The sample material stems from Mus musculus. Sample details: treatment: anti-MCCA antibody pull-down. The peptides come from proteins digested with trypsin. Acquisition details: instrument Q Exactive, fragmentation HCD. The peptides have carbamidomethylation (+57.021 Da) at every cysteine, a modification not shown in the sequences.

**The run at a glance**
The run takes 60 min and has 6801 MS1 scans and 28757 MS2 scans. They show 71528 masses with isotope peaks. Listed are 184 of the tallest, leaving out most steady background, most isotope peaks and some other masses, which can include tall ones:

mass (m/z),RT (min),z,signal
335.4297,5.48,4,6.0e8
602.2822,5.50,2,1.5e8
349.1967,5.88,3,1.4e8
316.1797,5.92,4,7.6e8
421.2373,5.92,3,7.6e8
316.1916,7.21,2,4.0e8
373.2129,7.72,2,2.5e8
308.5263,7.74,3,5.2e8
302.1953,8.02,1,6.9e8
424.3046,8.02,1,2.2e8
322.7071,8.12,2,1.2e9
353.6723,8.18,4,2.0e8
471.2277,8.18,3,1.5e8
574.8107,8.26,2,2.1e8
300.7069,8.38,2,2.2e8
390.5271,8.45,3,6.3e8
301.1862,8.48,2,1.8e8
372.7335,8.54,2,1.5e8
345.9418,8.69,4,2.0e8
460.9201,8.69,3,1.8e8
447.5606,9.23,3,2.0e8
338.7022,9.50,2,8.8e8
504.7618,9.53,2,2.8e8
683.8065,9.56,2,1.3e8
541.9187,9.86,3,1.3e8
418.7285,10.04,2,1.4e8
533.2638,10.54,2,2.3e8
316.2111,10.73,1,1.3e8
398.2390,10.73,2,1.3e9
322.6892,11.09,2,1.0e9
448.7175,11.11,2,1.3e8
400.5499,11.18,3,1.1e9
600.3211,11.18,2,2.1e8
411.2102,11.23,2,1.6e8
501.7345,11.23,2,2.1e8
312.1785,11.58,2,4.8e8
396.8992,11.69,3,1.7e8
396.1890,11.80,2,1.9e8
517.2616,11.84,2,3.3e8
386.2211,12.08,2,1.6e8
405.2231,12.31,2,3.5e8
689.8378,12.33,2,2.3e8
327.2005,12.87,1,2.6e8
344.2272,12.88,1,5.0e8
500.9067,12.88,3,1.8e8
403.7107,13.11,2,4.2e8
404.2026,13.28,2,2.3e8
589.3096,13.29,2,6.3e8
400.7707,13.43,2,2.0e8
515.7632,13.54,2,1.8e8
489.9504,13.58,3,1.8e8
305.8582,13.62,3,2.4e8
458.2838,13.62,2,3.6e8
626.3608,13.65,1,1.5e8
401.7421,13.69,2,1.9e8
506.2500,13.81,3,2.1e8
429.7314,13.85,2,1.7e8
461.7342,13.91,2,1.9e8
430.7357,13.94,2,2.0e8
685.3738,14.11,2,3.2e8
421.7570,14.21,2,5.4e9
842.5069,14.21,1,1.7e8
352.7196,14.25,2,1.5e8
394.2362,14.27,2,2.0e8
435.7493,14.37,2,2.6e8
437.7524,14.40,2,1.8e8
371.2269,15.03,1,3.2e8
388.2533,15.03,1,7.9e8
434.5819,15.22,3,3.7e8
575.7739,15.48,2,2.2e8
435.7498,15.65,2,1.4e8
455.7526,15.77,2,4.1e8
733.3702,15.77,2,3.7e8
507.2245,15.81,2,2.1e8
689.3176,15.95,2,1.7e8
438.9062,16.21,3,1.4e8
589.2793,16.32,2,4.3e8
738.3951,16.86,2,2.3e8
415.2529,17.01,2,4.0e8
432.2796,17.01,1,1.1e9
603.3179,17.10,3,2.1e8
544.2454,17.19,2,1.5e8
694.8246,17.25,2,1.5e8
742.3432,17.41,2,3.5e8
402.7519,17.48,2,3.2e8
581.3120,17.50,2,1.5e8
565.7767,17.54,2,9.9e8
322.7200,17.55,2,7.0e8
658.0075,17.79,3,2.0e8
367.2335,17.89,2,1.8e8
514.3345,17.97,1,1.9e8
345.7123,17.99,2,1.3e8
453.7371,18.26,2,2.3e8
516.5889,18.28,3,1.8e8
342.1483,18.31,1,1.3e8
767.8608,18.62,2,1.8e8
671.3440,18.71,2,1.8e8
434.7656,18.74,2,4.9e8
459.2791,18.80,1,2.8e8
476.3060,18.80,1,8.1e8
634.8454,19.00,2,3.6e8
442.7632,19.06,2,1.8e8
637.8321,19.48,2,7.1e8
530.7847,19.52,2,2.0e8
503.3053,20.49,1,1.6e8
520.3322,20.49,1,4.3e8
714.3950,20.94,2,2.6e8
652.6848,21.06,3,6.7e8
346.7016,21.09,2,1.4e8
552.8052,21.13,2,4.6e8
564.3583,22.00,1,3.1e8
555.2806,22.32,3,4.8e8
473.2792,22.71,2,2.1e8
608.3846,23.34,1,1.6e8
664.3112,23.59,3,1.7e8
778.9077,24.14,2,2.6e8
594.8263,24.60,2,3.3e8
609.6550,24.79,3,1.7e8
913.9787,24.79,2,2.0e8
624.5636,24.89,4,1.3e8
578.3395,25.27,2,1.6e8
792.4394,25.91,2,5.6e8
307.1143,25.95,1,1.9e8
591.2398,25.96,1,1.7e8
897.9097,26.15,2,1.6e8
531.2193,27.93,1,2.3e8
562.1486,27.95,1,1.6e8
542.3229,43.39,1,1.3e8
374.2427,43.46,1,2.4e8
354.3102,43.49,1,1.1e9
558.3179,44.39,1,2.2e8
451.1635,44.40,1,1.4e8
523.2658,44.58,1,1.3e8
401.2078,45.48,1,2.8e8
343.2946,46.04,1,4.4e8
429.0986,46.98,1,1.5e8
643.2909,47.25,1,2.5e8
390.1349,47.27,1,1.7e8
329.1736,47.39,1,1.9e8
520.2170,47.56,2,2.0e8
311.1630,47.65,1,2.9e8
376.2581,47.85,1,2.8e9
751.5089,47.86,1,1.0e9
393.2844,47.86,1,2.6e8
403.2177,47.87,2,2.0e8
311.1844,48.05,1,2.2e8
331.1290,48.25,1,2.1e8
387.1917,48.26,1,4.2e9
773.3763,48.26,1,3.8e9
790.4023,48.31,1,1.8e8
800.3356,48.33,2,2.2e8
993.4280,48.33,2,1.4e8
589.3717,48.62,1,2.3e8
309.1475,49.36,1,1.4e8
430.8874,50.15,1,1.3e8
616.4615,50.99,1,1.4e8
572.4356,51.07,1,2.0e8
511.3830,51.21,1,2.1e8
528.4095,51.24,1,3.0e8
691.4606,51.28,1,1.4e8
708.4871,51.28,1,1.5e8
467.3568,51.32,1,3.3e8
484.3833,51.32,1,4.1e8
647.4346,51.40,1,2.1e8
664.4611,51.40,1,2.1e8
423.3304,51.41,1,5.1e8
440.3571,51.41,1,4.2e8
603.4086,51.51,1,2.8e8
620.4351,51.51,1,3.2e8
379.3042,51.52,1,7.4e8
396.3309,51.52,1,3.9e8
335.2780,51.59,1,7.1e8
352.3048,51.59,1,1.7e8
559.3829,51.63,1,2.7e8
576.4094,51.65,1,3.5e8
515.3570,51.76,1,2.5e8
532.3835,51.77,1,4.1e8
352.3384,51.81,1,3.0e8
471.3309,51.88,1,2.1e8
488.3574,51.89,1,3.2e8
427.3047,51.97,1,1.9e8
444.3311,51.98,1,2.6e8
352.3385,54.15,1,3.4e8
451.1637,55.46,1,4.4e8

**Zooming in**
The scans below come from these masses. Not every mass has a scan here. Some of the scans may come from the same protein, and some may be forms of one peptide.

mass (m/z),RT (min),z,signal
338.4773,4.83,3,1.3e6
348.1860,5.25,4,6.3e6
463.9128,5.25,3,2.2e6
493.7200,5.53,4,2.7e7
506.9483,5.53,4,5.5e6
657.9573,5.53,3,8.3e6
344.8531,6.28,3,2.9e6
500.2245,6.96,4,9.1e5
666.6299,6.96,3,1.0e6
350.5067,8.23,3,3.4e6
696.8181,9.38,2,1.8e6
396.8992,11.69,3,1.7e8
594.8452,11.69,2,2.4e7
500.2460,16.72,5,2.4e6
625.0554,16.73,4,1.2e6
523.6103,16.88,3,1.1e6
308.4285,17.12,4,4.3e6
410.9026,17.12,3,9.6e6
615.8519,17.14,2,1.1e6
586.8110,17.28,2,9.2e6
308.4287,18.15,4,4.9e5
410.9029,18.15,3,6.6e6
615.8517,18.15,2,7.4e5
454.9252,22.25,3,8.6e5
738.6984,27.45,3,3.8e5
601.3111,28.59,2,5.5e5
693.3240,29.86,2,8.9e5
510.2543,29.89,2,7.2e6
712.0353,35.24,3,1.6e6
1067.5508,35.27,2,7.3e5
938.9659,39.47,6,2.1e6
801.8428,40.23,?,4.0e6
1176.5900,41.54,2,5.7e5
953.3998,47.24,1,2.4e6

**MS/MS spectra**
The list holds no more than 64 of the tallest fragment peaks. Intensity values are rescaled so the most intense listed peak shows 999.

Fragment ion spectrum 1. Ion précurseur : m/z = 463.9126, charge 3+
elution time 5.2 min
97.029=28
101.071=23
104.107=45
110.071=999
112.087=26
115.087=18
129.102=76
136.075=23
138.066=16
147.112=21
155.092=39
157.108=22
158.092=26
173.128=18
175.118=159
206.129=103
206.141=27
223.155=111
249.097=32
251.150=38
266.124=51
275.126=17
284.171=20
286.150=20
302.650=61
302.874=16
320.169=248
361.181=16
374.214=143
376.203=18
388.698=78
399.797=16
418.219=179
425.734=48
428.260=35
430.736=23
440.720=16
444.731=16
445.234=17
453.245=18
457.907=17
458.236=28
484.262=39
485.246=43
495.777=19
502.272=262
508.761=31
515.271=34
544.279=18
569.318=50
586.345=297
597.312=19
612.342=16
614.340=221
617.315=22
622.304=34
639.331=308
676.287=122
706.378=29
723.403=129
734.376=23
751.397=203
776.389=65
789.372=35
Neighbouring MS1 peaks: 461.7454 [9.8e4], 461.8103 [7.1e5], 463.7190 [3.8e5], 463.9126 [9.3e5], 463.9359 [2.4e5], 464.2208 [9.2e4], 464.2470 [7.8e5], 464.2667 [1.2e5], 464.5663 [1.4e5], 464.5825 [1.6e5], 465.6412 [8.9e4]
Plausible peptides:
1. RFGGPVHHQAQR	almost certain, 99%
Assignments: 101.071: imm. Q, 110.071: imm. H, 112.087: imm. R-NH3, 157.108: y1-H2O, 158.092: y1-NH3, 175.118: y1, 266.124: HQ internal, 275.126: HH internal, 286.150: y2-NH3, 320.169: y5++, 374.214: y3, 376.203: b7++, 388.698: y6++, 418.219: b4, 444.731: b8++, 445.234: b8++ M+1, 457.907: prec-H2O+++, 458.236: prec-NH3+++, 484.262: y4-H2O, 485.246: y4-NH3, 502.272: y4, 508.761: b9++, 515.271: b5, 544.279: b10++, 586.345: a6, 597.312: b6-NH3, 614.340: b6, 617.315: y11++, 622.304: y5-NH3, 639.331: y5, 723.403: a7, 734.376: b7-NH3, 751.397: b7, 776.389: y6

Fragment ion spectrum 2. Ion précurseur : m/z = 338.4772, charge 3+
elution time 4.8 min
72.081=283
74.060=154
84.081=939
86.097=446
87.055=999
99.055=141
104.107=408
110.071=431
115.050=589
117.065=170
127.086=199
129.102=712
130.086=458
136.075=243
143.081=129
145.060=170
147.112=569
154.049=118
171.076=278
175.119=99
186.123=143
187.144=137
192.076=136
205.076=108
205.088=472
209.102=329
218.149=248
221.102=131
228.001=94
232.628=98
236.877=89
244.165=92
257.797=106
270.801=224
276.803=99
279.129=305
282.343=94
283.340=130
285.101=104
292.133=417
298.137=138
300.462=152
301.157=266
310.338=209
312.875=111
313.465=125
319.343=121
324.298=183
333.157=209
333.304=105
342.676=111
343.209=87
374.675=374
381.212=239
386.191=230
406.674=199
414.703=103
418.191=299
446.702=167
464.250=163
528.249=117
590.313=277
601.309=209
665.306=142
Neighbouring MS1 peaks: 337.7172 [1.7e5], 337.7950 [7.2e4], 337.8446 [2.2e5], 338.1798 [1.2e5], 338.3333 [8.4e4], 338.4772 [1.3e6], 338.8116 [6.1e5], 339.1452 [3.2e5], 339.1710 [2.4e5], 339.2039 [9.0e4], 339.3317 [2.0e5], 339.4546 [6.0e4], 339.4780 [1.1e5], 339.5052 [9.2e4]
Plausible peptides:
1. GGSM[Oxidation]HM[Oxidation]YAK	almost certain, 99%
Assignments: 74.060: y1++, 84.081: imm. K-NH3, 87.055: a2, 110.071: imm. H, 115.050: b2, 129.102: y1-H2O, 130.086: y1-NH3, 136.075: imm. Y, 147.112: y1, 218.149: y2, 300.462: y7+++, 301.157: y5-CH4SO++, 333.157: y5++, 374.675: y6-CH4SO++, 381.212: y3, 406.674: y6++, 464.250: y4-CH4SO, 528.249: y4, 601.309: y5-CH4SO, 665.306: y5

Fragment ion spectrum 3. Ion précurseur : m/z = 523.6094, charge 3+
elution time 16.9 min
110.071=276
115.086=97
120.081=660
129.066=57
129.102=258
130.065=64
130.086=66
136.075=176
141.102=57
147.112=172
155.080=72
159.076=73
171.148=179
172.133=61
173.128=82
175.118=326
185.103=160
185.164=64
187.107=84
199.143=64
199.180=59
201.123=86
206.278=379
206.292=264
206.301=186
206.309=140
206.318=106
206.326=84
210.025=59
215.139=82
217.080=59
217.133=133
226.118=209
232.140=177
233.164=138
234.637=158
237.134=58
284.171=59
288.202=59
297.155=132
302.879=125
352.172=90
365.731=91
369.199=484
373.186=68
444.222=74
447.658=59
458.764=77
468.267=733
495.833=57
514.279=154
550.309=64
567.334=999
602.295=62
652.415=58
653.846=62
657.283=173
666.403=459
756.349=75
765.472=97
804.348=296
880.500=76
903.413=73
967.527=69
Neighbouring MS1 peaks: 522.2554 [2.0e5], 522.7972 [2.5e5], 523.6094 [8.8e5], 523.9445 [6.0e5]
Plausible peptides:
1. FPQASASDVVVVHGR	almost certain, 99%
Assignments: 110.071: imm. H, 120.081: imm. F, 159.076: AS internal, 171.148: VV-CO internal, 175.118: y1, 185.103: y3++, 199.143: VV internal, 217.133: a2, 226.118: PQ internal, 232.140: y2, 234.637: y4++, 237.134: VH internal, 284.171: y5++, 297.155: PQA internal, 352.172: y3-NH3, 369.199: y3, 373.186: b3, 444.222: b4, 468.267: y4, 550.309: y5-NH3, 567.334: y5, 602.295: b6, 653.846: y13-H2O++, 666.403: y6, 765.472: y7, 804.348: b8, 880.500: y8, 903.413: b9, 967.527: y9

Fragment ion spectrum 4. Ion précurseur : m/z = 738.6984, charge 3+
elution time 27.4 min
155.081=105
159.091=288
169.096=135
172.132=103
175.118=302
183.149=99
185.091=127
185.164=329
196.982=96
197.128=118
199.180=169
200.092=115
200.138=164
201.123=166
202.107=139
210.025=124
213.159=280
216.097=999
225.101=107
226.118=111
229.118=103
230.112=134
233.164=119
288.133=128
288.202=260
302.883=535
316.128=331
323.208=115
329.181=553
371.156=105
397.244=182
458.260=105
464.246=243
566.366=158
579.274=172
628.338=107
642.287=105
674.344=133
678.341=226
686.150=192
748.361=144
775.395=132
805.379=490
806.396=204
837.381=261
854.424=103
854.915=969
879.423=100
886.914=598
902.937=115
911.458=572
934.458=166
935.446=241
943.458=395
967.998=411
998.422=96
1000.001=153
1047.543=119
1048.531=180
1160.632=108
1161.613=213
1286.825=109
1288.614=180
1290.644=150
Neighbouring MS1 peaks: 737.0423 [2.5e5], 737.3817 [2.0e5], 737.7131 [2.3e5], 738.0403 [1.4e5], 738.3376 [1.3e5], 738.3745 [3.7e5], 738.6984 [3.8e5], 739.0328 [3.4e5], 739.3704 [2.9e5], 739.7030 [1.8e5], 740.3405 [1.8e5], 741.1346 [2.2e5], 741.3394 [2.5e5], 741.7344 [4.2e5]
Plausible peptides: no reliable match

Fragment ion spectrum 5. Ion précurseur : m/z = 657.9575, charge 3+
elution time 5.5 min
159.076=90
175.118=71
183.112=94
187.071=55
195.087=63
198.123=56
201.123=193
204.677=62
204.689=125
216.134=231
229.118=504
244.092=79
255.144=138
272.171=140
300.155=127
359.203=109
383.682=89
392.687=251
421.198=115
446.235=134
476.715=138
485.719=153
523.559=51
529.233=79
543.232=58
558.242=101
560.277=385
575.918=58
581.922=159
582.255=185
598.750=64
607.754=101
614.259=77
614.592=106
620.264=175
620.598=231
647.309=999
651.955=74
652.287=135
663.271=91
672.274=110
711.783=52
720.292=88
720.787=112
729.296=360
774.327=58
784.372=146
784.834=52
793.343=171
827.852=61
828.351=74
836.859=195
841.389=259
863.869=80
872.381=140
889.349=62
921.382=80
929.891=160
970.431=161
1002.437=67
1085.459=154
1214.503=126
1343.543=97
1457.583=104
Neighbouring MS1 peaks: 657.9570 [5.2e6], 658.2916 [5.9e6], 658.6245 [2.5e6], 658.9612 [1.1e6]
Plausible peptides:
1. IDASKNEEDEGHSNSSPR	almost certain, 99%
Assignments: 159.076: AS internal, 175.118: y1, 187.071: DA internal, 195.087: GH internal, 198.123: SK-H2O internal, 201.123: a2, 216.134: SK internal, 229.118: b2, 244.092: NE internal, 255.144: y2-NH3, 272.171: y2, 300.155: b3, 359.203: y3, 383.682: y7-H2O++, 392.687: y7++, 421.198: y8++, 446.235: y4, 476.715: y9-H2O++, 485.719: y9++, 543.232: y10++, 558.242: y15+++, 560.277: y5, 581.922: y16+++, 582.255: y16+++ M+1, 598.750: y11-H2O++, 607.754: y11++, 620.264: y17+++, 620.598: y17+++ M+1, 647.309: y6, 651.955: prec-H2O+++, 652.287: prec-NH3+++, 672.274: y12++, 720.292: y13-H2O++, 720.787: y13-NH3++, 729.296: y13++, 784.372: y7, 784.834: y14-NH3++, 793.343: y14++, 827.852: y15-H2O++, 828.351: y15-NH3++, 836.859: y15++, 841.389: y8, 863.869: y16-NH3++, 872.381: y16++, 921.382: y17-NH3++, 929.891: y17++, 970.431: y9, 1002.437: b9, 1085.459: y10, 1214.503: y11, 1343.543: y12, 1457.583: y13

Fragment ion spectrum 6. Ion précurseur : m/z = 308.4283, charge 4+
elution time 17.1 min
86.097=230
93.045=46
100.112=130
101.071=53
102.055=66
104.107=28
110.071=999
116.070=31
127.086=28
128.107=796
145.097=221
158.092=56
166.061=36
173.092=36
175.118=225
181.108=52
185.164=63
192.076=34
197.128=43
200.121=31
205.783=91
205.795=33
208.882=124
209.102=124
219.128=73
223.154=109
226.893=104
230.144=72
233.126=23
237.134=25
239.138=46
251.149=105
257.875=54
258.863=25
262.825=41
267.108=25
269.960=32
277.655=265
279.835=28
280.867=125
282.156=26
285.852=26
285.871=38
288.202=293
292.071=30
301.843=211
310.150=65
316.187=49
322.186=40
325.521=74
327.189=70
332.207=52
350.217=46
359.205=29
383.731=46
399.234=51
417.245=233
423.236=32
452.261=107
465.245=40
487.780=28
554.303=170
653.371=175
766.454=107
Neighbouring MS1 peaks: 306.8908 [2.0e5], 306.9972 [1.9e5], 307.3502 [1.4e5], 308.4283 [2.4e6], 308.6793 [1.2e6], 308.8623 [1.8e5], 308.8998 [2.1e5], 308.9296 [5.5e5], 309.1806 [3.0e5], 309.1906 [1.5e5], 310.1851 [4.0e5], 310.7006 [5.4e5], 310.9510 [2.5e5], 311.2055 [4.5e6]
Plausible peptides:
1. [Acetyl]-ITAHLVHELR	highly likely, 85%
2. another sequence or form	less likely, 15%
Assignments: 86.097: imm. L/I, 102.055: imm. E, 110.071: imm. H, 128.107: a1, 145.097: TA-CO internal, 158.092: y1-NH3, 173.092: TA internal, 175.118: y1, 181.108: AH-CO internal, 200.121: y3-H2O++, 209.102: AH internal, 223.154: HL-CO internal, 233.126: b4++, 237.134: VH internal, 239.138: b2-H2O, 251.149: HL internal, 267.108: HE internal, 277.655: y4++, 288.202: y2, 301.843: y7+++, 310.150: TAH internal, 322.186: AHL internal, 325.521: y8+++, 327.189: y5++, 350.217: HLV internal, 359.205: y9+++, 383.731: y6++, 399.234: y3-H2O, 417.245: y3, 423.236: TAHL internal, 452.261: y7++, 465.245: b4, 487.780: y8++, 554.303: y4, 653.371: y5, 766.454: y6

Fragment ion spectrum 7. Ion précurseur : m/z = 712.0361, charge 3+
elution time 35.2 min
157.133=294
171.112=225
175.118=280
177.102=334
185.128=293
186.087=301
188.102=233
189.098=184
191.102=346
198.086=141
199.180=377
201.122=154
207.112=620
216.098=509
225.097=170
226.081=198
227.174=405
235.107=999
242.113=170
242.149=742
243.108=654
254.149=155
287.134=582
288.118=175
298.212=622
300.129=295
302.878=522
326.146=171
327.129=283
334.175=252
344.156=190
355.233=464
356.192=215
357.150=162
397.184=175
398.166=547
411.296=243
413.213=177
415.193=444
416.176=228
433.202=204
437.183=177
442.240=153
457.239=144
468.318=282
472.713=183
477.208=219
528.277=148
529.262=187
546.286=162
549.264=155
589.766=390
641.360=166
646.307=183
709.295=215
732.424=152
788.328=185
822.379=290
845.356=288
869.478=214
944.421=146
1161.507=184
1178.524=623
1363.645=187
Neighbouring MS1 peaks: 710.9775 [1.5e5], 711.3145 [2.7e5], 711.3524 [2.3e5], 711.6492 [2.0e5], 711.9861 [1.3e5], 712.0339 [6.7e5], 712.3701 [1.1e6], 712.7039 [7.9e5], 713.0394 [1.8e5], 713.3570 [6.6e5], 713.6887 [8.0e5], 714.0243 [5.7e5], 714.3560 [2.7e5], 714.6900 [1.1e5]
Plausible peptides:
1. YAVGSACIGGGQGIALIIQNTA	highly likely, 90%
Assignments: 191.102: y2, 198.086: GSA-H2O internal, 207.112: a2, 216.098: GSA internal, 235.107: b2, 242.149: GIA internal, 243.108: GGQ internal, 287.134: y3-H2O, 288.118: y3-NH3, 298.212: IAL internal, 300.129: GGGQ internal, 326.146: QNT-H2O internal, 334.175: b3, 344.156: QNT internal, 355.233: IIQ internal, 356.192: IQN internal, 411.296: IALI internal, 415.193: y4-H2O, 416.176: y4-NH3, 433.202: y4, 457.239: IQNT internal, 468.318: LIIQ internal, 528.277: y5-H2O, 529.262: y5-NH3, 546.286: y5, 549.264: b6, 641.360: y6-H2O, 709.295: b7, 822.379: b8, 1178.524: b13

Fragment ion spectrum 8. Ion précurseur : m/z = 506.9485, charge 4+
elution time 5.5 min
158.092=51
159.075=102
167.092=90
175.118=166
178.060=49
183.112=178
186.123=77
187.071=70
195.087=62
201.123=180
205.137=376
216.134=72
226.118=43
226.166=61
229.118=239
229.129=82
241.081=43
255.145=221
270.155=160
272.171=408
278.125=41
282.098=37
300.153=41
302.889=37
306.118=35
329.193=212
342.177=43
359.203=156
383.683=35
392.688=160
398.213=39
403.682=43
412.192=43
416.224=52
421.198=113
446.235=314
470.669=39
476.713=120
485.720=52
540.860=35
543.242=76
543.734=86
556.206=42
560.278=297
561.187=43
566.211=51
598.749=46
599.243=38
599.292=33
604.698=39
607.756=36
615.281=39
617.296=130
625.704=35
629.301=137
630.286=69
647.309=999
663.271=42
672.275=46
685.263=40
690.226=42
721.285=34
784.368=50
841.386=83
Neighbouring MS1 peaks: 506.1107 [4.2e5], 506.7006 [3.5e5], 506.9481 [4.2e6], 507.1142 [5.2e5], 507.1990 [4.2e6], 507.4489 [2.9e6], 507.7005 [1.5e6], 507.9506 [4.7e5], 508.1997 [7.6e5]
Plausible peptides: no peptide assigned

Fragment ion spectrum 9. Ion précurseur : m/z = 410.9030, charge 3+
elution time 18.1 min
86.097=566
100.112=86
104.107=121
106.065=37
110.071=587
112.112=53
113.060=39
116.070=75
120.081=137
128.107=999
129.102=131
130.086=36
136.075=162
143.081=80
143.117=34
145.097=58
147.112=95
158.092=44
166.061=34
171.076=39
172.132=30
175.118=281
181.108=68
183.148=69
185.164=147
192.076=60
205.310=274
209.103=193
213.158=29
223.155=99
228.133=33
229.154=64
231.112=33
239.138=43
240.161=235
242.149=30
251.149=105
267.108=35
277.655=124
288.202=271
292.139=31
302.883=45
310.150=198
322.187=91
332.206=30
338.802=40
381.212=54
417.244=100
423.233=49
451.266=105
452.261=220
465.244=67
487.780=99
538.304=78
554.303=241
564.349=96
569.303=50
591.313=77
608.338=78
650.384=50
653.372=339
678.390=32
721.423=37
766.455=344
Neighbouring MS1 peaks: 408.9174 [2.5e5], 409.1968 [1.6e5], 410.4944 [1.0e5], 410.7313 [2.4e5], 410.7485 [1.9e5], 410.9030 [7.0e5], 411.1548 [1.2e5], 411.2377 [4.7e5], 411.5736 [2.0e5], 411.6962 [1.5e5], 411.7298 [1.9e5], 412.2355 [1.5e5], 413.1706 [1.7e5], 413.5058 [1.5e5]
The same neutral mass as scan 6, at another charge. Recurring here: scan 6's y2, y3, y4, y4++, y5, y6, y7++ and y8++.
Plausible peptides:
1. [Acetyl]-ITAHLVHELR	highly likely, 90%
Assignments: 86.097: imm. L/I, 110.071: imm. H, 128.107: a1, 158.092: y1-NH3, 175.118: y1, 181.108: AH-CO internal, 185.164: LV-CO internal, 209.103: AH internal, 213.158: LV internal, 223.155: HL-CO internal, 229.154: a2, 239.138: b2-H2O, 251.149: HL internal, 267.108: HE internal, 277.655: y4++, 288.202: y2, 292.139: TAH-H2O internal, 310.150: TAH internal, 322.187: AHL internal, 417.244: y3, 423.233: TAHL internal, 452.261: y7++, 465.244: b4, 487.780: y8++, 538.304: y9++, 554.303: y4, 653.372: y5, 766.455: y6

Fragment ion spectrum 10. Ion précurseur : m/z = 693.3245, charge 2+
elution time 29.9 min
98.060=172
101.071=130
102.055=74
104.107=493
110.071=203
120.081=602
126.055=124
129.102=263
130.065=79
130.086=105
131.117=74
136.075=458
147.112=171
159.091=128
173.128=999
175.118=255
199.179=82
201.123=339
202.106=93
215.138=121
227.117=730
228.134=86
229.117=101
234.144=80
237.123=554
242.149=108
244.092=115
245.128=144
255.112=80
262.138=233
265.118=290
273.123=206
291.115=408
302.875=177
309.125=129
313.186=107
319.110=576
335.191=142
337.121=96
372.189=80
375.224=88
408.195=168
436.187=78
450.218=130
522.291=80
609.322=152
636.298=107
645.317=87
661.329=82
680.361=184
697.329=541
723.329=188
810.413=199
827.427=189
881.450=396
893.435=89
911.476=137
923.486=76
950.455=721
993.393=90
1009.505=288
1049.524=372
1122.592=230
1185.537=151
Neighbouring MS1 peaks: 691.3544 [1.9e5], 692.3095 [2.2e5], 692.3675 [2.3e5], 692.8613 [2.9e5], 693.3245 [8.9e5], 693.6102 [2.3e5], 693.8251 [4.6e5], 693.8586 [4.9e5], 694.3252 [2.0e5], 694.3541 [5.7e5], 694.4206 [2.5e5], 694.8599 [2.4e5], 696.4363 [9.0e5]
Plausible peptides:
1. [Acetyl]-M[Oxidation]FVGGLSWDTSK	more likely than not, 75%
2. another sequence or form	less likely, 25%
Assignments: 120.081: imm. F, 129.102: y1-H2O, 130.086: y1-NH3, 147.112: y1, 159.091: imm. W, 228.134: GGL internal, 234.144: y2, 273.123: b2-CH4SO, 309.125: a2, 319.110: b2-H2O, 335.191: y3, 337.121: b2, 372.189: b3-CH4SO, 408.195: a3, 436.187: b3, 450.218: y4, 636.298: y5, 723.329: y6, 893.435: y8, 950.455: y9, 1049.524: y10

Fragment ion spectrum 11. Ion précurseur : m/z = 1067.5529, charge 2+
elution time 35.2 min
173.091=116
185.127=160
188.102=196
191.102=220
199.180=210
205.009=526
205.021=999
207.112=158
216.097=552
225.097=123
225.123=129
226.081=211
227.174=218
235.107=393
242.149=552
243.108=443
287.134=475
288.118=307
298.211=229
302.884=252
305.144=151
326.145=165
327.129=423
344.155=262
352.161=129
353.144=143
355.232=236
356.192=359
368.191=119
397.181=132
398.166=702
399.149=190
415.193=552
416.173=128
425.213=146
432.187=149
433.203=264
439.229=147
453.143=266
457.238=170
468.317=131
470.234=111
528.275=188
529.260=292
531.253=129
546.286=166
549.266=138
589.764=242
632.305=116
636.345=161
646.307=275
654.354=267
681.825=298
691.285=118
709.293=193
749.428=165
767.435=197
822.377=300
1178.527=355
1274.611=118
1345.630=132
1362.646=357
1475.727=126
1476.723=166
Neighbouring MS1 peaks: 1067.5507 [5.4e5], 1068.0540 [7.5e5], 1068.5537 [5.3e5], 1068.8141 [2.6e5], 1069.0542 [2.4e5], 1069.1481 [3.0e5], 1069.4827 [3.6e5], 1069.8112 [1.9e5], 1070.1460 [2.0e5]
Same neutral mass as scan 7, in a different charge state and at about the same time. The peaks in common include that scan's b2, b6, b7, b8, b13, y2, y4 and y5.
Plausible peptides:
1. YAVGSACIGGGQGIALIIQNTA	almost certain, 99%
Assignments: 173.091: y2-H2O, 191.102: y2, 207.112: a2, 216.097: GSA internal, 235.107: b2, 242.149: GIA internal, 243.108: GGQ internal, 287.134: y3-H2O, 288.118: y3-NH3, 298.211: IAL internal, 305.144: y3, 326.145: QNT-H2O internal, 344.155: QNT internal, 355.232: IIQ internal, 356.192: IQN internal, 415.193: y4-H2O, 416.173: y4-NH3, 432.187: SACI internal, 433.203: y4, 457.238: IQNT internal, 468.317: LIIQ internal, 528.275: y5-H2O, 529.260: y5-NH3, 531.253: b6-H2O, 546.286: y5, 549.266: b6, 691.285: b7-H2O, 709.293: b7, 822.377: b8, 1178.527: b13, 1345.630: b15-NH3, 1362.646: b15, 1475.727: b16, 1476.723: b16 M+1

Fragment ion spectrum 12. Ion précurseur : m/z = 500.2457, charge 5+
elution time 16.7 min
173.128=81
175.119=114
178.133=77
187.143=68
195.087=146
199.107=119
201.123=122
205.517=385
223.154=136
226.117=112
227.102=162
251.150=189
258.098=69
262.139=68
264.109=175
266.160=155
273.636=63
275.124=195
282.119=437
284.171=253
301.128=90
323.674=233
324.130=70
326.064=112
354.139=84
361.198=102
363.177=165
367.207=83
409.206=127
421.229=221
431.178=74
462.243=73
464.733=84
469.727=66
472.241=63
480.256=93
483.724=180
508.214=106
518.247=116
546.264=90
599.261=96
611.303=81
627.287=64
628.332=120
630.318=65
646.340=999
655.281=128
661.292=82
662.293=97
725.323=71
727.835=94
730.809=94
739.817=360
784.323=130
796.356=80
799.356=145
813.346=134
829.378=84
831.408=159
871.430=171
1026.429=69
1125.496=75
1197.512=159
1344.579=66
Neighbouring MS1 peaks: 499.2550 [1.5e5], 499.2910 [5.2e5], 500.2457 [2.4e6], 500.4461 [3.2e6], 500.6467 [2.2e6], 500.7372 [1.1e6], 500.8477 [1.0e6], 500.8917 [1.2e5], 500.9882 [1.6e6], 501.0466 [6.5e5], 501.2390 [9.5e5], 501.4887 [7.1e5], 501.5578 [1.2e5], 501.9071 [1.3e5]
Plausible peptides:
1. LSGHPEFEAGNVHTDFIPQHHK	highly likely, 90%
Assignments: 173.128: a2, 201.123: b2, 264.109: SGH-H2O internal, 266.160: y2-H2O, 282.119: SGH internal, 284.171: y2, 323.674: y5++, 354.139: HTD internal, 363.177: PQH internal, 421.229: y3, 630.318: y10++, 646.340: y5, 796.356: b15++
Probably co-isolated: HLQTYGEHYPLDHFDK, charge 4, m/z 500.74; its peaks: 251.150: b2, 262.139: y2, 409.206: y3, 480.256: b4, 546.264: y4, 661.292: y5, 829.378: b7, 871.430: y7

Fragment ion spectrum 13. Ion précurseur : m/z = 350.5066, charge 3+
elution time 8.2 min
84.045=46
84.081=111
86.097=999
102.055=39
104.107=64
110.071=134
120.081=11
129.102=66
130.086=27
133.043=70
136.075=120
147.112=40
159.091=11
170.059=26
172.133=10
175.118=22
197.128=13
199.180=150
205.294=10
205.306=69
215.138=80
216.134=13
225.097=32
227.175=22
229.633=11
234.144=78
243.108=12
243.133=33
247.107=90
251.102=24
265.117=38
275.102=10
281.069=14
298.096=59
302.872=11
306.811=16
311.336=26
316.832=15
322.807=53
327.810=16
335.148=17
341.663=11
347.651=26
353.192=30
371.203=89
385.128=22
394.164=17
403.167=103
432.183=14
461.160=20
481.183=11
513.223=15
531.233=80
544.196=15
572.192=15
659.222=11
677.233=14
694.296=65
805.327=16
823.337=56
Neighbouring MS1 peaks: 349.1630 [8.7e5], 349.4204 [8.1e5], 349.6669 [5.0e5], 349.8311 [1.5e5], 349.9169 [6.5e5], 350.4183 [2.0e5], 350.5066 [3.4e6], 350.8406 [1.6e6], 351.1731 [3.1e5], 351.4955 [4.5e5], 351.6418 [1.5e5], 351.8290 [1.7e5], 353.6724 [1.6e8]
Plausible peptides:
1. LIEYCHSK	almost certain, 99%
Assignments: 84.045: imm. E-H2O, 84.081: imm. K-NH3, 86.097: imm. L/I, 102.055: imm. E, 110.071: imm. H, 129.102: y1-H2O, 130.086: y1-NH3, 133.043: imm. C(cam), 136.075: imm. Y, 147.112: y1, 199.180: a2, 215.138: IE-CO internal, 216.134: y2-H2O, 225.097: HS internal, 227.175: b2, 234.144: y2, 243.133: IE internal, 298.096: CH internal, 347.651: y5++, 353.192: y3-H2O, 371.203: y3, 385.128: CHS internal, 403.167: y6-H2O++, 461.160: YCH internal, 513.223: y4-H2O, 531.233: y4, 694.296: y5, 805.327: y6-H2O, 823.337: y6

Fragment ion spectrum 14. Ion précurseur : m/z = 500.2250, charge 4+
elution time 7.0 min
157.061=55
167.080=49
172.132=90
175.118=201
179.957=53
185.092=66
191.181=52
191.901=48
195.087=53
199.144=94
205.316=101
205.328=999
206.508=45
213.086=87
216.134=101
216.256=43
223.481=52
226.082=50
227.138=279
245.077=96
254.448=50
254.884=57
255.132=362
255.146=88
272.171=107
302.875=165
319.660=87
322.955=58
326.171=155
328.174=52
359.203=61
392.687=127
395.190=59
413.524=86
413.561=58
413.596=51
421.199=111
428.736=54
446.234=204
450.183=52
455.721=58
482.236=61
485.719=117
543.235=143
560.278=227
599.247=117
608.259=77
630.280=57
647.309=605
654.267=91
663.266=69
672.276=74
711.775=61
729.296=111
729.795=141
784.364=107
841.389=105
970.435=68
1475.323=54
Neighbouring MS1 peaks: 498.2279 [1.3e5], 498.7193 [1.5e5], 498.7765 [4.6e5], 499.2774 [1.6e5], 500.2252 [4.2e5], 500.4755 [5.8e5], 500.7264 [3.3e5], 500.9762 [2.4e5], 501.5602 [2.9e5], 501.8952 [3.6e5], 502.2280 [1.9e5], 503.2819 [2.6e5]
Against scan 5, this peptide measures about 26.02 Da heavier. Shared peaks include that scan's y7++, y8, y8++, y9, y9++, y10++, y12++ and y13++. Moved by the same mass: that scan's b2 to 255.132, b3 to 326.171.
Plausible peptides:
1. [Delta:H(2)C(2)]-IDASKNEEDEGHSNSSPR	highly likely, 90%
Assignments: 167.080: SP-H2O internal, 175.118: y1, 185.092: SP internal, 195.087: GH internal, 216.134: SK internal, 227.138: a2, 245.077: ED internal, 255.132: b2, 255.146: y2-NH3, 272.171: y2, 319.660: b6-NH3++, 326.171: b3, 328.174: b6++, 359.203: y3, 392.687: y7++, 395.190: b4-H2O, 421.199: y8++, 446.234: y4, 485.719: y9++, 543.235: y10++, 560.278: y5, 599.247: b11-NH3++, 630.280: y6-NH3, 647.309: y6, 663.266: y12-H2O++, 672.276: y12++, 729.296: y13++, 729.795: y13++ M+1, 784.364: y7, 841.389: y8, 970.435: y9

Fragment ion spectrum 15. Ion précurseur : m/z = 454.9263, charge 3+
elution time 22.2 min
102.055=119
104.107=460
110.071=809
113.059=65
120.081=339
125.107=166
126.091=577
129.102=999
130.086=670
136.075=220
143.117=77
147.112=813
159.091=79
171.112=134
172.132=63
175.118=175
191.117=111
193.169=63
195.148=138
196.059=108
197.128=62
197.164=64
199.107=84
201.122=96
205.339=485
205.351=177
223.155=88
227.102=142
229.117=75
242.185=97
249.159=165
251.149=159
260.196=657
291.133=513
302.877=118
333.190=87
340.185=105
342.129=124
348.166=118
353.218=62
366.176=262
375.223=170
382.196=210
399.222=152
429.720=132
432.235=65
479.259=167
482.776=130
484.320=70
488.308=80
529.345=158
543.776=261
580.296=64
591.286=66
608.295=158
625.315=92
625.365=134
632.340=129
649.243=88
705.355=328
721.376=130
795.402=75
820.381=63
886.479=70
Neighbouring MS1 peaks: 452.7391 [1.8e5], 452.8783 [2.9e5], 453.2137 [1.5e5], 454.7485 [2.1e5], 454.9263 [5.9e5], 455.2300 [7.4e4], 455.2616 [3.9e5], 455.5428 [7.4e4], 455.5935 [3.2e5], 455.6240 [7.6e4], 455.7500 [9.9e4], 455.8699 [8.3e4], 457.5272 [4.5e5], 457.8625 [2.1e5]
Plausible peptides:
1. [Acetyl]-KLDPELHLDIK	highly likely, 90%
Assignments: 102.055: imm. E, 110.071: imm. H, 129.102: y1-H2O, 130.086: y1-NH3, 143.117: a1, 147.112: y1, 171.112: b1, 242.185: y2-H2O, 260.196: y2, 340.185: PEL internal, 342.129: DPE internal, 366.176: HLD internal, 375.223: y3, 382.196: b3-NH3, 399.222: b3, 429.720: b7-NH3++, 479.259: LHLD internal, 482.776: y8++, 488.308: y4, 543.776: b9-NH3++, 608.295: b5-NH3, 625.315: b5, 625.365: y5, 705.355: PELHLD internal, 721.376: b6-NH3

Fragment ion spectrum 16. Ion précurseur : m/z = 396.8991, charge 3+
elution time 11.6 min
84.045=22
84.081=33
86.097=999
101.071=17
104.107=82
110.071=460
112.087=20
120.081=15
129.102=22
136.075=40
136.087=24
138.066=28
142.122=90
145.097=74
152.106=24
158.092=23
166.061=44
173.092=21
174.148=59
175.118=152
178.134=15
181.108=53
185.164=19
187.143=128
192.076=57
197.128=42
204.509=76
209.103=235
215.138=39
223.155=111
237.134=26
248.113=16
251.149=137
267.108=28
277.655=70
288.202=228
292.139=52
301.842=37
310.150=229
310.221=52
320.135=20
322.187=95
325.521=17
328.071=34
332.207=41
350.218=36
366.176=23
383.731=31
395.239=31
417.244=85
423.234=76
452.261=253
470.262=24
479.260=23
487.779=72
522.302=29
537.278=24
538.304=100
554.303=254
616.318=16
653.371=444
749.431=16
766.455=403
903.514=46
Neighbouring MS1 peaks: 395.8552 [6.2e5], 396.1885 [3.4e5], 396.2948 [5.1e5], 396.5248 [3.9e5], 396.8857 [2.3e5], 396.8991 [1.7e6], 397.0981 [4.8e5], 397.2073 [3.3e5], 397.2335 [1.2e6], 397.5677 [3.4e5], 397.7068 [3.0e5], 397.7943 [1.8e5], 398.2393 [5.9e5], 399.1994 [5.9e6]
Relative to scan 6, this peptide measures about 42.01 Da lighter. Shared peaks include that scan's y4++, y5, y6, y6++, y7++, y7+++, y8++ and y8+++. Moved by the same mass: scan 6's b4 to 423.234.
Plausible peptides:
1. ITAHLVHELR	almost certain, 99%
Assignments: 84.045: imm. E-H2O, 86.097: imm. L/I, 110.071: imm. H, 112.087: imm. R-NH3, 145.097: TA-CO internal, 158.092: y1-NH3, 173.092: TA internal, 175.118: y1, 181.108: AH-CO internal, 187.143: a2, 197.128: b2-H2O, 209.103: AH internal, 215.138: b2, 223.155: HL-CO internal, 237.134: VH internal, 251.149: HL internal, 267.108: HE internal, 277.655: y4++, 288.202: y2, 292.139: TAH-H2O internal, 301.842: y7+++, 310.150: TAH internal, 322.187: AHL internal, 325.521: y8+++, 350.218: HLV internal, 366.176: VHE internal, 383.731: y6++, 395.239: a4, 417.244: y3, 423.234: b4, 452.261: y7++, 479.260: LVHE internal, 487.779: y8++, 537.278: y4-NH3, 538.304: y9++, 554.303: y4, 653.371: y5, 749.431: y6-NH3, 766.455: y6, 903.514: y7

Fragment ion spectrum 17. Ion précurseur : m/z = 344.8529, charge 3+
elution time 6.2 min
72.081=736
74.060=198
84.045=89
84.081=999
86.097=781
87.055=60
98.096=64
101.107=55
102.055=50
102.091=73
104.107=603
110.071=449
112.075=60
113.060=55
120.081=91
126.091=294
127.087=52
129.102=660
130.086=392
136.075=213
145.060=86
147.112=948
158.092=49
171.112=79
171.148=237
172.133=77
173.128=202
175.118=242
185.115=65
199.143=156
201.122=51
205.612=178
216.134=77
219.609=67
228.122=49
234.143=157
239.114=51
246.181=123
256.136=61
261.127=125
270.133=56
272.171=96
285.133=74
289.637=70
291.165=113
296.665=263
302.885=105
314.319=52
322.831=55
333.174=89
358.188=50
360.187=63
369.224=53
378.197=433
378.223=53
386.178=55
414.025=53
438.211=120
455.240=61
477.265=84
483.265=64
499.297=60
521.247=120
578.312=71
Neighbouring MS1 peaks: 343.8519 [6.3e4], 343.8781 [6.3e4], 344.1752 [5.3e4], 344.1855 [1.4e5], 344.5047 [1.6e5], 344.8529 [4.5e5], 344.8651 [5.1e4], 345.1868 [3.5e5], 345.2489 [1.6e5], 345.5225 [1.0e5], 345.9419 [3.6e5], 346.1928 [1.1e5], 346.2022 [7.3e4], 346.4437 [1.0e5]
Plausible peptides:
1. [Acetyl]-KFHTVSGSK	highly likely, 85%
2. another sequence or form	less likely, 15%
Assignments: 72.081: imm. V, 74.060: y1++, 84.081: imm. K-NH3, 101.107: imm. K, 110.071: imm. H, 120.081: imm. F, 129.102: y1-H2O, 130.086: y1-NH3, 147.112: y1, 171.112: b1, 216.134: y2-H2O, 219.609: b3-NH3++, 228.122: b3++, 234.143: y2, 270.133: b4-NH3++, 291.165: y3, 358.188: y7++, 360.187: y4-H2O, 378.197: y4, 386.178: FHT internal, 438.211: b3-NH3, 455.240: b3, 477.265: y5, 578.312: y6

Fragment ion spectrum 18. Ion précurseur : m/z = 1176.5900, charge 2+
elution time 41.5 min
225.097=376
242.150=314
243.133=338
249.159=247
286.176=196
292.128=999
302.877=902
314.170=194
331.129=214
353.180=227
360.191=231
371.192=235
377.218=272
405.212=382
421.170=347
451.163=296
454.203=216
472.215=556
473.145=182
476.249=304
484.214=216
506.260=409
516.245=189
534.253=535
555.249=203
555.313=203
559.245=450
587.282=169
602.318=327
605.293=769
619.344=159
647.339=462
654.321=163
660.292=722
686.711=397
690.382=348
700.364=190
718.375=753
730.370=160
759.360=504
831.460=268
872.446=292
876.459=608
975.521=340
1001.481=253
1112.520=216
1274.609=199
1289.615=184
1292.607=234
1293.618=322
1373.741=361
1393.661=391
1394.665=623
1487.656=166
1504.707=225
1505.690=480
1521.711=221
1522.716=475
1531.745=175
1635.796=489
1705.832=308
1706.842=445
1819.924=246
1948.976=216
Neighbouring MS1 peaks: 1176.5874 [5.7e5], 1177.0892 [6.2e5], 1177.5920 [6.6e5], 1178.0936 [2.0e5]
Plausible peptides:
1. GAYIELALQTYQEIVTSHSAAS	almost certain, 99%
Assignments: 292.128: b3, 314.170: ELA internal, 353.180: QEI-H2O internal, 371.192: QEI internal, 377.218: a4, 405.212: b4, 421.170: YQE internal, 454.203: y5-H2O, 472.215: y5, 506.260: a5, 516.245: b5-H2O, 534.253: b5, 559.245: y6, 619.344: a6, 647.339: b6, 660.292: y7, 690.382: a7, 700.364: b7-H2O, 718.375: b7, 759.360: y8, 831.460: b8, 872.446: y9, 1001.481: y10, 1112.520: y11-NH3, 1292.607: y12, 1293.618: y12 M+1, 1393.661: y13, 1394.665: y13 M+1, 1521.711: y14, 1705.832: y16, 1706.842: y16 M+1

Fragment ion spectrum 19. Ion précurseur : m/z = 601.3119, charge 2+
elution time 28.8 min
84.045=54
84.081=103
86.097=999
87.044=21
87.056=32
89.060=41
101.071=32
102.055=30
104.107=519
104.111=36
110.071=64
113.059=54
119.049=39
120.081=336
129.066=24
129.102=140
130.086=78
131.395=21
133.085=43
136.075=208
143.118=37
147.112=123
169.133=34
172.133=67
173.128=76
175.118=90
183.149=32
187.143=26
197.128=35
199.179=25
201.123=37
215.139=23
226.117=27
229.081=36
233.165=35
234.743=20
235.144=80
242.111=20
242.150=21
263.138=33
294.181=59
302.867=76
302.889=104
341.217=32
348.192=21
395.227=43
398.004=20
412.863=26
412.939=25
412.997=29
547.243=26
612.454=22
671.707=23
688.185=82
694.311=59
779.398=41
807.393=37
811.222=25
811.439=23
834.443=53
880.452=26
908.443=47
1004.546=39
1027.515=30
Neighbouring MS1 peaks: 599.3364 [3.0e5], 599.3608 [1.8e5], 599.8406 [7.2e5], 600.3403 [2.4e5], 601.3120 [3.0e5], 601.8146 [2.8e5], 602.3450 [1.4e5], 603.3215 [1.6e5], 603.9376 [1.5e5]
Plausible peptides:
1. [Delta:H(2)C(2)]-RGFCFITFK	about even, 55%
2. another sequence or form	about even, 45%
Assignments: 84.081: imm. K-NH3, 86.097: imm. L/I, 120.081: imm. F, 129.102: y1-H2O, 130.086: y1-NH3, 147.112: y1, 294.181: y2, 395.227: y3, 547.243: b4, 694.311: b5, 779.398: a6, 807.393: b6, 880.452: a7, 908.443: b7

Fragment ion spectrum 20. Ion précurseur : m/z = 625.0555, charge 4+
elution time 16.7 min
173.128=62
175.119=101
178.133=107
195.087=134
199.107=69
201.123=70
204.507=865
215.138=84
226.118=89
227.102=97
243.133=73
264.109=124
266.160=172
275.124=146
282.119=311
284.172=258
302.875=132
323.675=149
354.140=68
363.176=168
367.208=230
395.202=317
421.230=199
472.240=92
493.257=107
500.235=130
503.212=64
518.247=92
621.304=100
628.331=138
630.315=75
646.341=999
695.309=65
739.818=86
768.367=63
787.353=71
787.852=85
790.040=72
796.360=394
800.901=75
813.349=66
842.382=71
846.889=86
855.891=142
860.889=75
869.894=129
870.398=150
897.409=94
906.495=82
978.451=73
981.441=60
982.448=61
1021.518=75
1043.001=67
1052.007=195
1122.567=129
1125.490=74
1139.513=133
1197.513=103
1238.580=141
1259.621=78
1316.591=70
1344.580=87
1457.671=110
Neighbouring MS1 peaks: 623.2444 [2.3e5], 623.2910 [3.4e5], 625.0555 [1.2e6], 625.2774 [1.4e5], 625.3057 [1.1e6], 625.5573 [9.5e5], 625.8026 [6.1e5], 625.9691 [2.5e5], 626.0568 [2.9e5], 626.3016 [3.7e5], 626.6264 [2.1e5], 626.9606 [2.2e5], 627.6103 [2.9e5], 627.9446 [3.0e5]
The same neutral mass as scan 12, at another charge and at about the same time. Recurring here: that scan's b2, b15++, y2, y3, y5, y5++ and y10++.
Plausible peptides:
1. LSGHPEFEAGNVHTDFIPQHHK	almost certain, 99%
Assignments: 173.128: a2, 195.087: GH internal, 199.107: PE-CO internal, 201.123: b2, 226.118: PQ internal, 227.102: PE internal, 264.109: SGH-H2O internal, 266.160: y2-H2O, 275.124: HH internal, 282.119: SGH internal, 284.172: y2, 323.675: y5++, 354.140: HTD internal, 363.176: PQH internal, 367.208: a4, 395.202: b4, 421.230: y3, 500.235: PQHH internal, 503.212: PEFE internal, 621.304: b6, 630.315: y10++, 646.341: y5, 768.367: b7, 787.353: b15-H2O++, 787.852: b15-NH3++, 796.360: b15++, 800.901: y14++, 860.889: b16-H2O++, 869.894: b16++, 870.398: b16++ M+1, 897.409: b8, 906.495: y7, 1021.518: y8, 1043.001: y18-H2O++, 1052.007: y18++, 1122.567: y9, 1139.513: b11, 1238.580: b12, 1259.621: y10

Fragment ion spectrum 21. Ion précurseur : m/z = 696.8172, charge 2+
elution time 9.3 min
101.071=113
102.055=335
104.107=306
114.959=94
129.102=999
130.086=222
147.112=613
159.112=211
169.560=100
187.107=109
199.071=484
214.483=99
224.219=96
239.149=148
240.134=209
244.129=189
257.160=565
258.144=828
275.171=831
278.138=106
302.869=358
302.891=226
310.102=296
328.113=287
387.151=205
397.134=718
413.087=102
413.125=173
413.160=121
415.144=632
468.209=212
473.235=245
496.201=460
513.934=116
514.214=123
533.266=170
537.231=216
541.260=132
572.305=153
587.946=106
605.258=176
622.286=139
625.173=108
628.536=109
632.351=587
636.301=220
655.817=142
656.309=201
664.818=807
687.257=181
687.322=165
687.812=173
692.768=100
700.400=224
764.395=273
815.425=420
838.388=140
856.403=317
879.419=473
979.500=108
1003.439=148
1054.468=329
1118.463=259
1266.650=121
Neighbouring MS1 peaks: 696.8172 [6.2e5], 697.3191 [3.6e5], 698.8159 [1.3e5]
Plausible peptides:
1. ESE[Dehydrated]SVDKVM[Oxidation]DQK	about even, 50%
2. E[Dehydrated]SESVDKVM[Oxidation]DQK	less likely, 20%
3. ES[Dehydrated]ESVDKVM[Oxidation]DQK	less likely, 20%
These differ only in where the modification sits.
Assignments (best match): 101.071: imm. Q, 102.055: a1, 129.102: y1-H2O, 130.086: y1-NH3, 147.112: y1, 159.112: SV-CO internal, 187.107: SV internal, 199.071: b2-H2O, 244.129: DK internal, 257.160: y2-H2O, 258.144: y2-NH3, 275.171: y2, 310.102: b3-H2O, 328.113: b3, 387.151: a4, 397.134: b4-H2O, 415.144: b4, 473.235: y4-CH4SO, 496.201: b5-H2O, 514.214: b5, 533.266: y9++, 537.231: y4, 572.305: y5-CH4SO, 636.301: y5, 664.818: prec-CH4SO++, 687.812: prec-H2O++, 700.400: y6-CH4SO, 764.395: y6, 815.425: y7-CH4SO, 838.388: b8-H2O, 856.403: b8, 879.419: y7, 1003.439: b9, 1054.468: b10-CH4SO, 1118.463: b10

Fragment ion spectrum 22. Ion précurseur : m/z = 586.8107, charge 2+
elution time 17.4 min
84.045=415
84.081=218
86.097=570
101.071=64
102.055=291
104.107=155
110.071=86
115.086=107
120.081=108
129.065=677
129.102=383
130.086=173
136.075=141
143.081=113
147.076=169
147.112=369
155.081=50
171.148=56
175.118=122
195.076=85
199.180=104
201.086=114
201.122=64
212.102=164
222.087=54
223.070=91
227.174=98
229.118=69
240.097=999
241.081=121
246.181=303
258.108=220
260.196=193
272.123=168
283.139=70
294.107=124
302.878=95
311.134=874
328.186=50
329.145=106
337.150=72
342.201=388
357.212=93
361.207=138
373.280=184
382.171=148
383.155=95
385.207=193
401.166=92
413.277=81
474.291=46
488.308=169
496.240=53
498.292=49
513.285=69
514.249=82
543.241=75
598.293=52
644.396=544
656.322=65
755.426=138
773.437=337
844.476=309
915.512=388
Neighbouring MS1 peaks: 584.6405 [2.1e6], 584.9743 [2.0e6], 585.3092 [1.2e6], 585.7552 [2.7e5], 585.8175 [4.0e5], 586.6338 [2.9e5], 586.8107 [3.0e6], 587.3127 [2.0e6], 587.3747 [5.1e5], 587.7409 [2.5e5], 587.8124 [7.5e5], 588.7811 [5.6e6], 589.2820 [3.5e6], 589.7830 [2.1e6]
Plausible peptides:
1. EQAAEGVDLIK	almost certain, 99%
Assignments: 84.045: imm. E-H2O, 84.081: imm. K-NH3, 86.097: imm. L/I, 101.071: imm. Q, 102.055: a1, 115.086: AA-CO internal, 129.102: y1-H2O, 130.086: y1-NH3, 143.081: AA internal, 147.112: y1, 199.180: LI-CO internal, 201.086: AE internal, 201.122: DL-CO internal, 227.174: LI internal, 229.118: DL internal, 240.097: b2-H2O, 241.081: b2-NH3, 258.108: b2, 260.196: y2, 272.123: AAE internal, 311.134: b3-H2O, 328.186: VDL internal, 329.145: b3, 342.201: DLI internal, 373.280: y3, 382.171: b4-H2O, 383.155: b4-NH3, 385.207: GVDL internal, 401.166: EGVD internal, 488.308: y4, 513.285: y10-H2O++, 644.396: y6, 755.426: y7-H2O, 773.437: y7, 844.476: y8, 915.512: y9

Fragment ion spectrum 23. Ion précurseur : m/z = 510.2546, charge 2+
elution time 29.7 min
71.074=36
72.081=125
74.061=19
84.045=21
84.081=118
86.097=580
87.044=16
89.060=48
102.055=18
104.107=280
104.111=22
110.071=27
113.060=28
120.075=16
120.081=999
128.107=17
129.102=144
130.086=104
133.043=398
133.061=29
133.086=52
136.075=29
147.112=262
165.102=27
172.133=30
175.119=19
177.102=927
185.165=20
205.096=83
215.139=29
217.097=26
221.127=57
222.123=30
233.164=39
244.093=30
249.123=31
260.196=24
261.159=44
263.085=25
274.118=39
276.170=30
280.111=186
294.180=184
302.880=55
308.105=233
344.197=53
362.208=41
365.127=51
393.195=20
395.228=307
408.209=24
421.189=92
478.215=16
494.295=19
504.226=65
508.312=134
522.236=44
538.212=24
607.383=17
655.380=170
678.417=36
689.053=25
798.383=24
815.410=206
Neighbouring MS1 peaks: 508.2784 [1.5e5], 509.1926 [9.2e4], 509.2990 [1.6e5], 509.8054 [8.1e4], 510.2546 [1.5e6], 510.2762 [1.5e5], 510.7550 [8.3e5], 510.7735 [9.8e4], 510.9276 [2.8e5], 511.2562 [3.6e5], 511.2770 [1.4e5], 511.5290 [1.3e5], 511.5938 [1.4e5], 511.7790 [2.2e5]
Plausible peptides:
1. GFCFITFK	almost certain, 99%
Assignments: 74.061: imm. T, 84.081: imm. K-NH3, 86.097: imm. L/I, 120.081: imm. F, 129.102: y1-H2O, 130.086: y1-NH3, 133.043: imm. C(cam), 147.112: y1, 177.102: a2, 205.096: b2, 215.139: IT internal, 221.127: TF-CO internal, 233.164: FI-CO internal, 249.123: TF internal, 261.159: FI internal, 276.170: y2-H2O, 280.111: FC-CO internal, 294.180: y2, 308.105: FC internal, 344.197: FIT-H2O internal, 362.208: FIT internal, 365.127: b3, 395.228: y3, 408.209: y6++, 421.189: CFI internal, 508.312: y4, 522.236: CFIT internal, 655.380: y5, 798.383: y6-NH3, 815.410: y6

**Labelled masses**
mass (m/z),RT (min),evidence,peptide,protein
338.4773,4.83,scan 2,GGSM[Oxidation]HM[Oxidation]YAK,Pdha1
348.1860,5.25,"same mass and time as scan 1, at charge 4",RFGGPVHHQAQR,Elavl1
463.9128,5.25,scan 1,RFGGPVHHQAQR,Elavl1
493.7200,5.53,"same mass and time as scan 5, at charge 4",IDASKNEEDEGHSNSSPR,Hnrnpd
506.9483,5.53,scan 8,unknown,-
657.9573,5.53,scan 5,IDASKNEEDEGHSNSSPR,Hnrnpd
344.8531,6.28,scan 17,[Acetyl]-KFHTVSGSK,Hnrnpab
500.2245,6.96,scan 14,[Delta:H(2)C(2)]-IDASKNEEDEGHSNSSPR,Hnrnpd
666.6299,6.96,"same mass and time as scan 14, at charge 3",[Delta:H(2)C(2)]-IDASKNEEDEGHSNSSPR,Hnrnpd
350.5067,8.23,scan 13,LIEYCHSK,Akr1b1
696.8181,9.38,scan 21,ESE[Dehydrated]SVDKVM[Oxidation]DQK (site uncertain),Hnrnpd
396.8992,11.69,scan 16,ITAHLVHELR,Acaa2
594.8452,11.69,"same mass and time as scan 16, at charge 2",ITAHLVHELR,Acaa2
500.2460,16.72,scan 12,LSGHPEFEAGNVHTDFIPQHHK,Mccc1
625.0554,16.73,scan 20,LSGHPEFEAGNVHTDFIPQHHK,Mccc1
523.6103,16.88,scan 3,FPQASASDVVVVHGR,Acaa1a
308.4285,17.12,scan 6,[Acetyl]-ITAHLVHELR,Acaa2
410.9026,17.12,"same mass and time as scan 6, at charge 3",[Acetyl]-ITAHLVHELR,Acaa2
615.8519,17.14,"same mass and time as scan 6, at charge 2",[Acetyl]-ITAHLVHELR,Acaa2
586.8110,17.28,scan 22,EQAAEGVDLIK,Mrps22
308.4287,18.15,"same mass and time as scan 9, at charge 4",[Acetyl]-ITAHLVHELR,Acaa2
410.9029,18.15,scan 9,[Acetyl]-ITAHLVHELR,Acaa2
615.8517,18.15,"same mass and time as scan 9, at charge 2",[Acetyl]-ITAHLVHELR,Acaa2
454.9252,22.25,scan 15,[Acetyl]-KLDPELHLDIK,Ilf2
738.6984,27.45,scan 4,unknown,-
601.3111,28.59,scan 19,[Delta:H(2)C(2)]-RGFCFITFK (uncertain),"Hnrnpd, if the peptide is right"
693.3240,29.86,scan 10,[Acetyl]-M[Oxidation]FVGGLSWDTSK (uncertain),"Hnrnpab, if the peptide is right"
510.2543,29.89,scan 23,GFCFITFK,Hnrnpd
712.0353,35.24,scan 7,YAVGSACIGGGQGIALIIQNTA,Acaa2
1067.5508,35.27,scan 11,YAVGSACIGGGQGIALIIQNTA,Acaa2
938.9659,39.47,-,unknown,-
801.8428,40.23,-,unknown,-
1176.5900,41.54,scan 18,GAYIELALQTYQEIVTSHSAAS,Mrps22
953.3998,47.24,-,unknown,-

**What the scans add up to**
- Scans 5, 14, 21 and 23: 3 peptides of Heterogeneous nuclear ribonucleoprotein D0 (Hnrnpd, Q60668). These scans cover residues 68-85, 147-158 and 224-231 of its 355 residues. Scan 19 may belong here too.
- Scans 6, 7, 9, 11 and 16: 2 peptides of 3-ketoacyl-CoA thiolase, mitochondrial (Acaa2, Q8BWT1). These scans cover residues 361-370 and 376-397 of its 397 residues.
- Scans 18 and 22: 2 peptides of Small ribosomal subunit protein mS22 (Mrps22, Q9CXW2). These scans cover residues 318-328 and 338-359 of its 359 residues.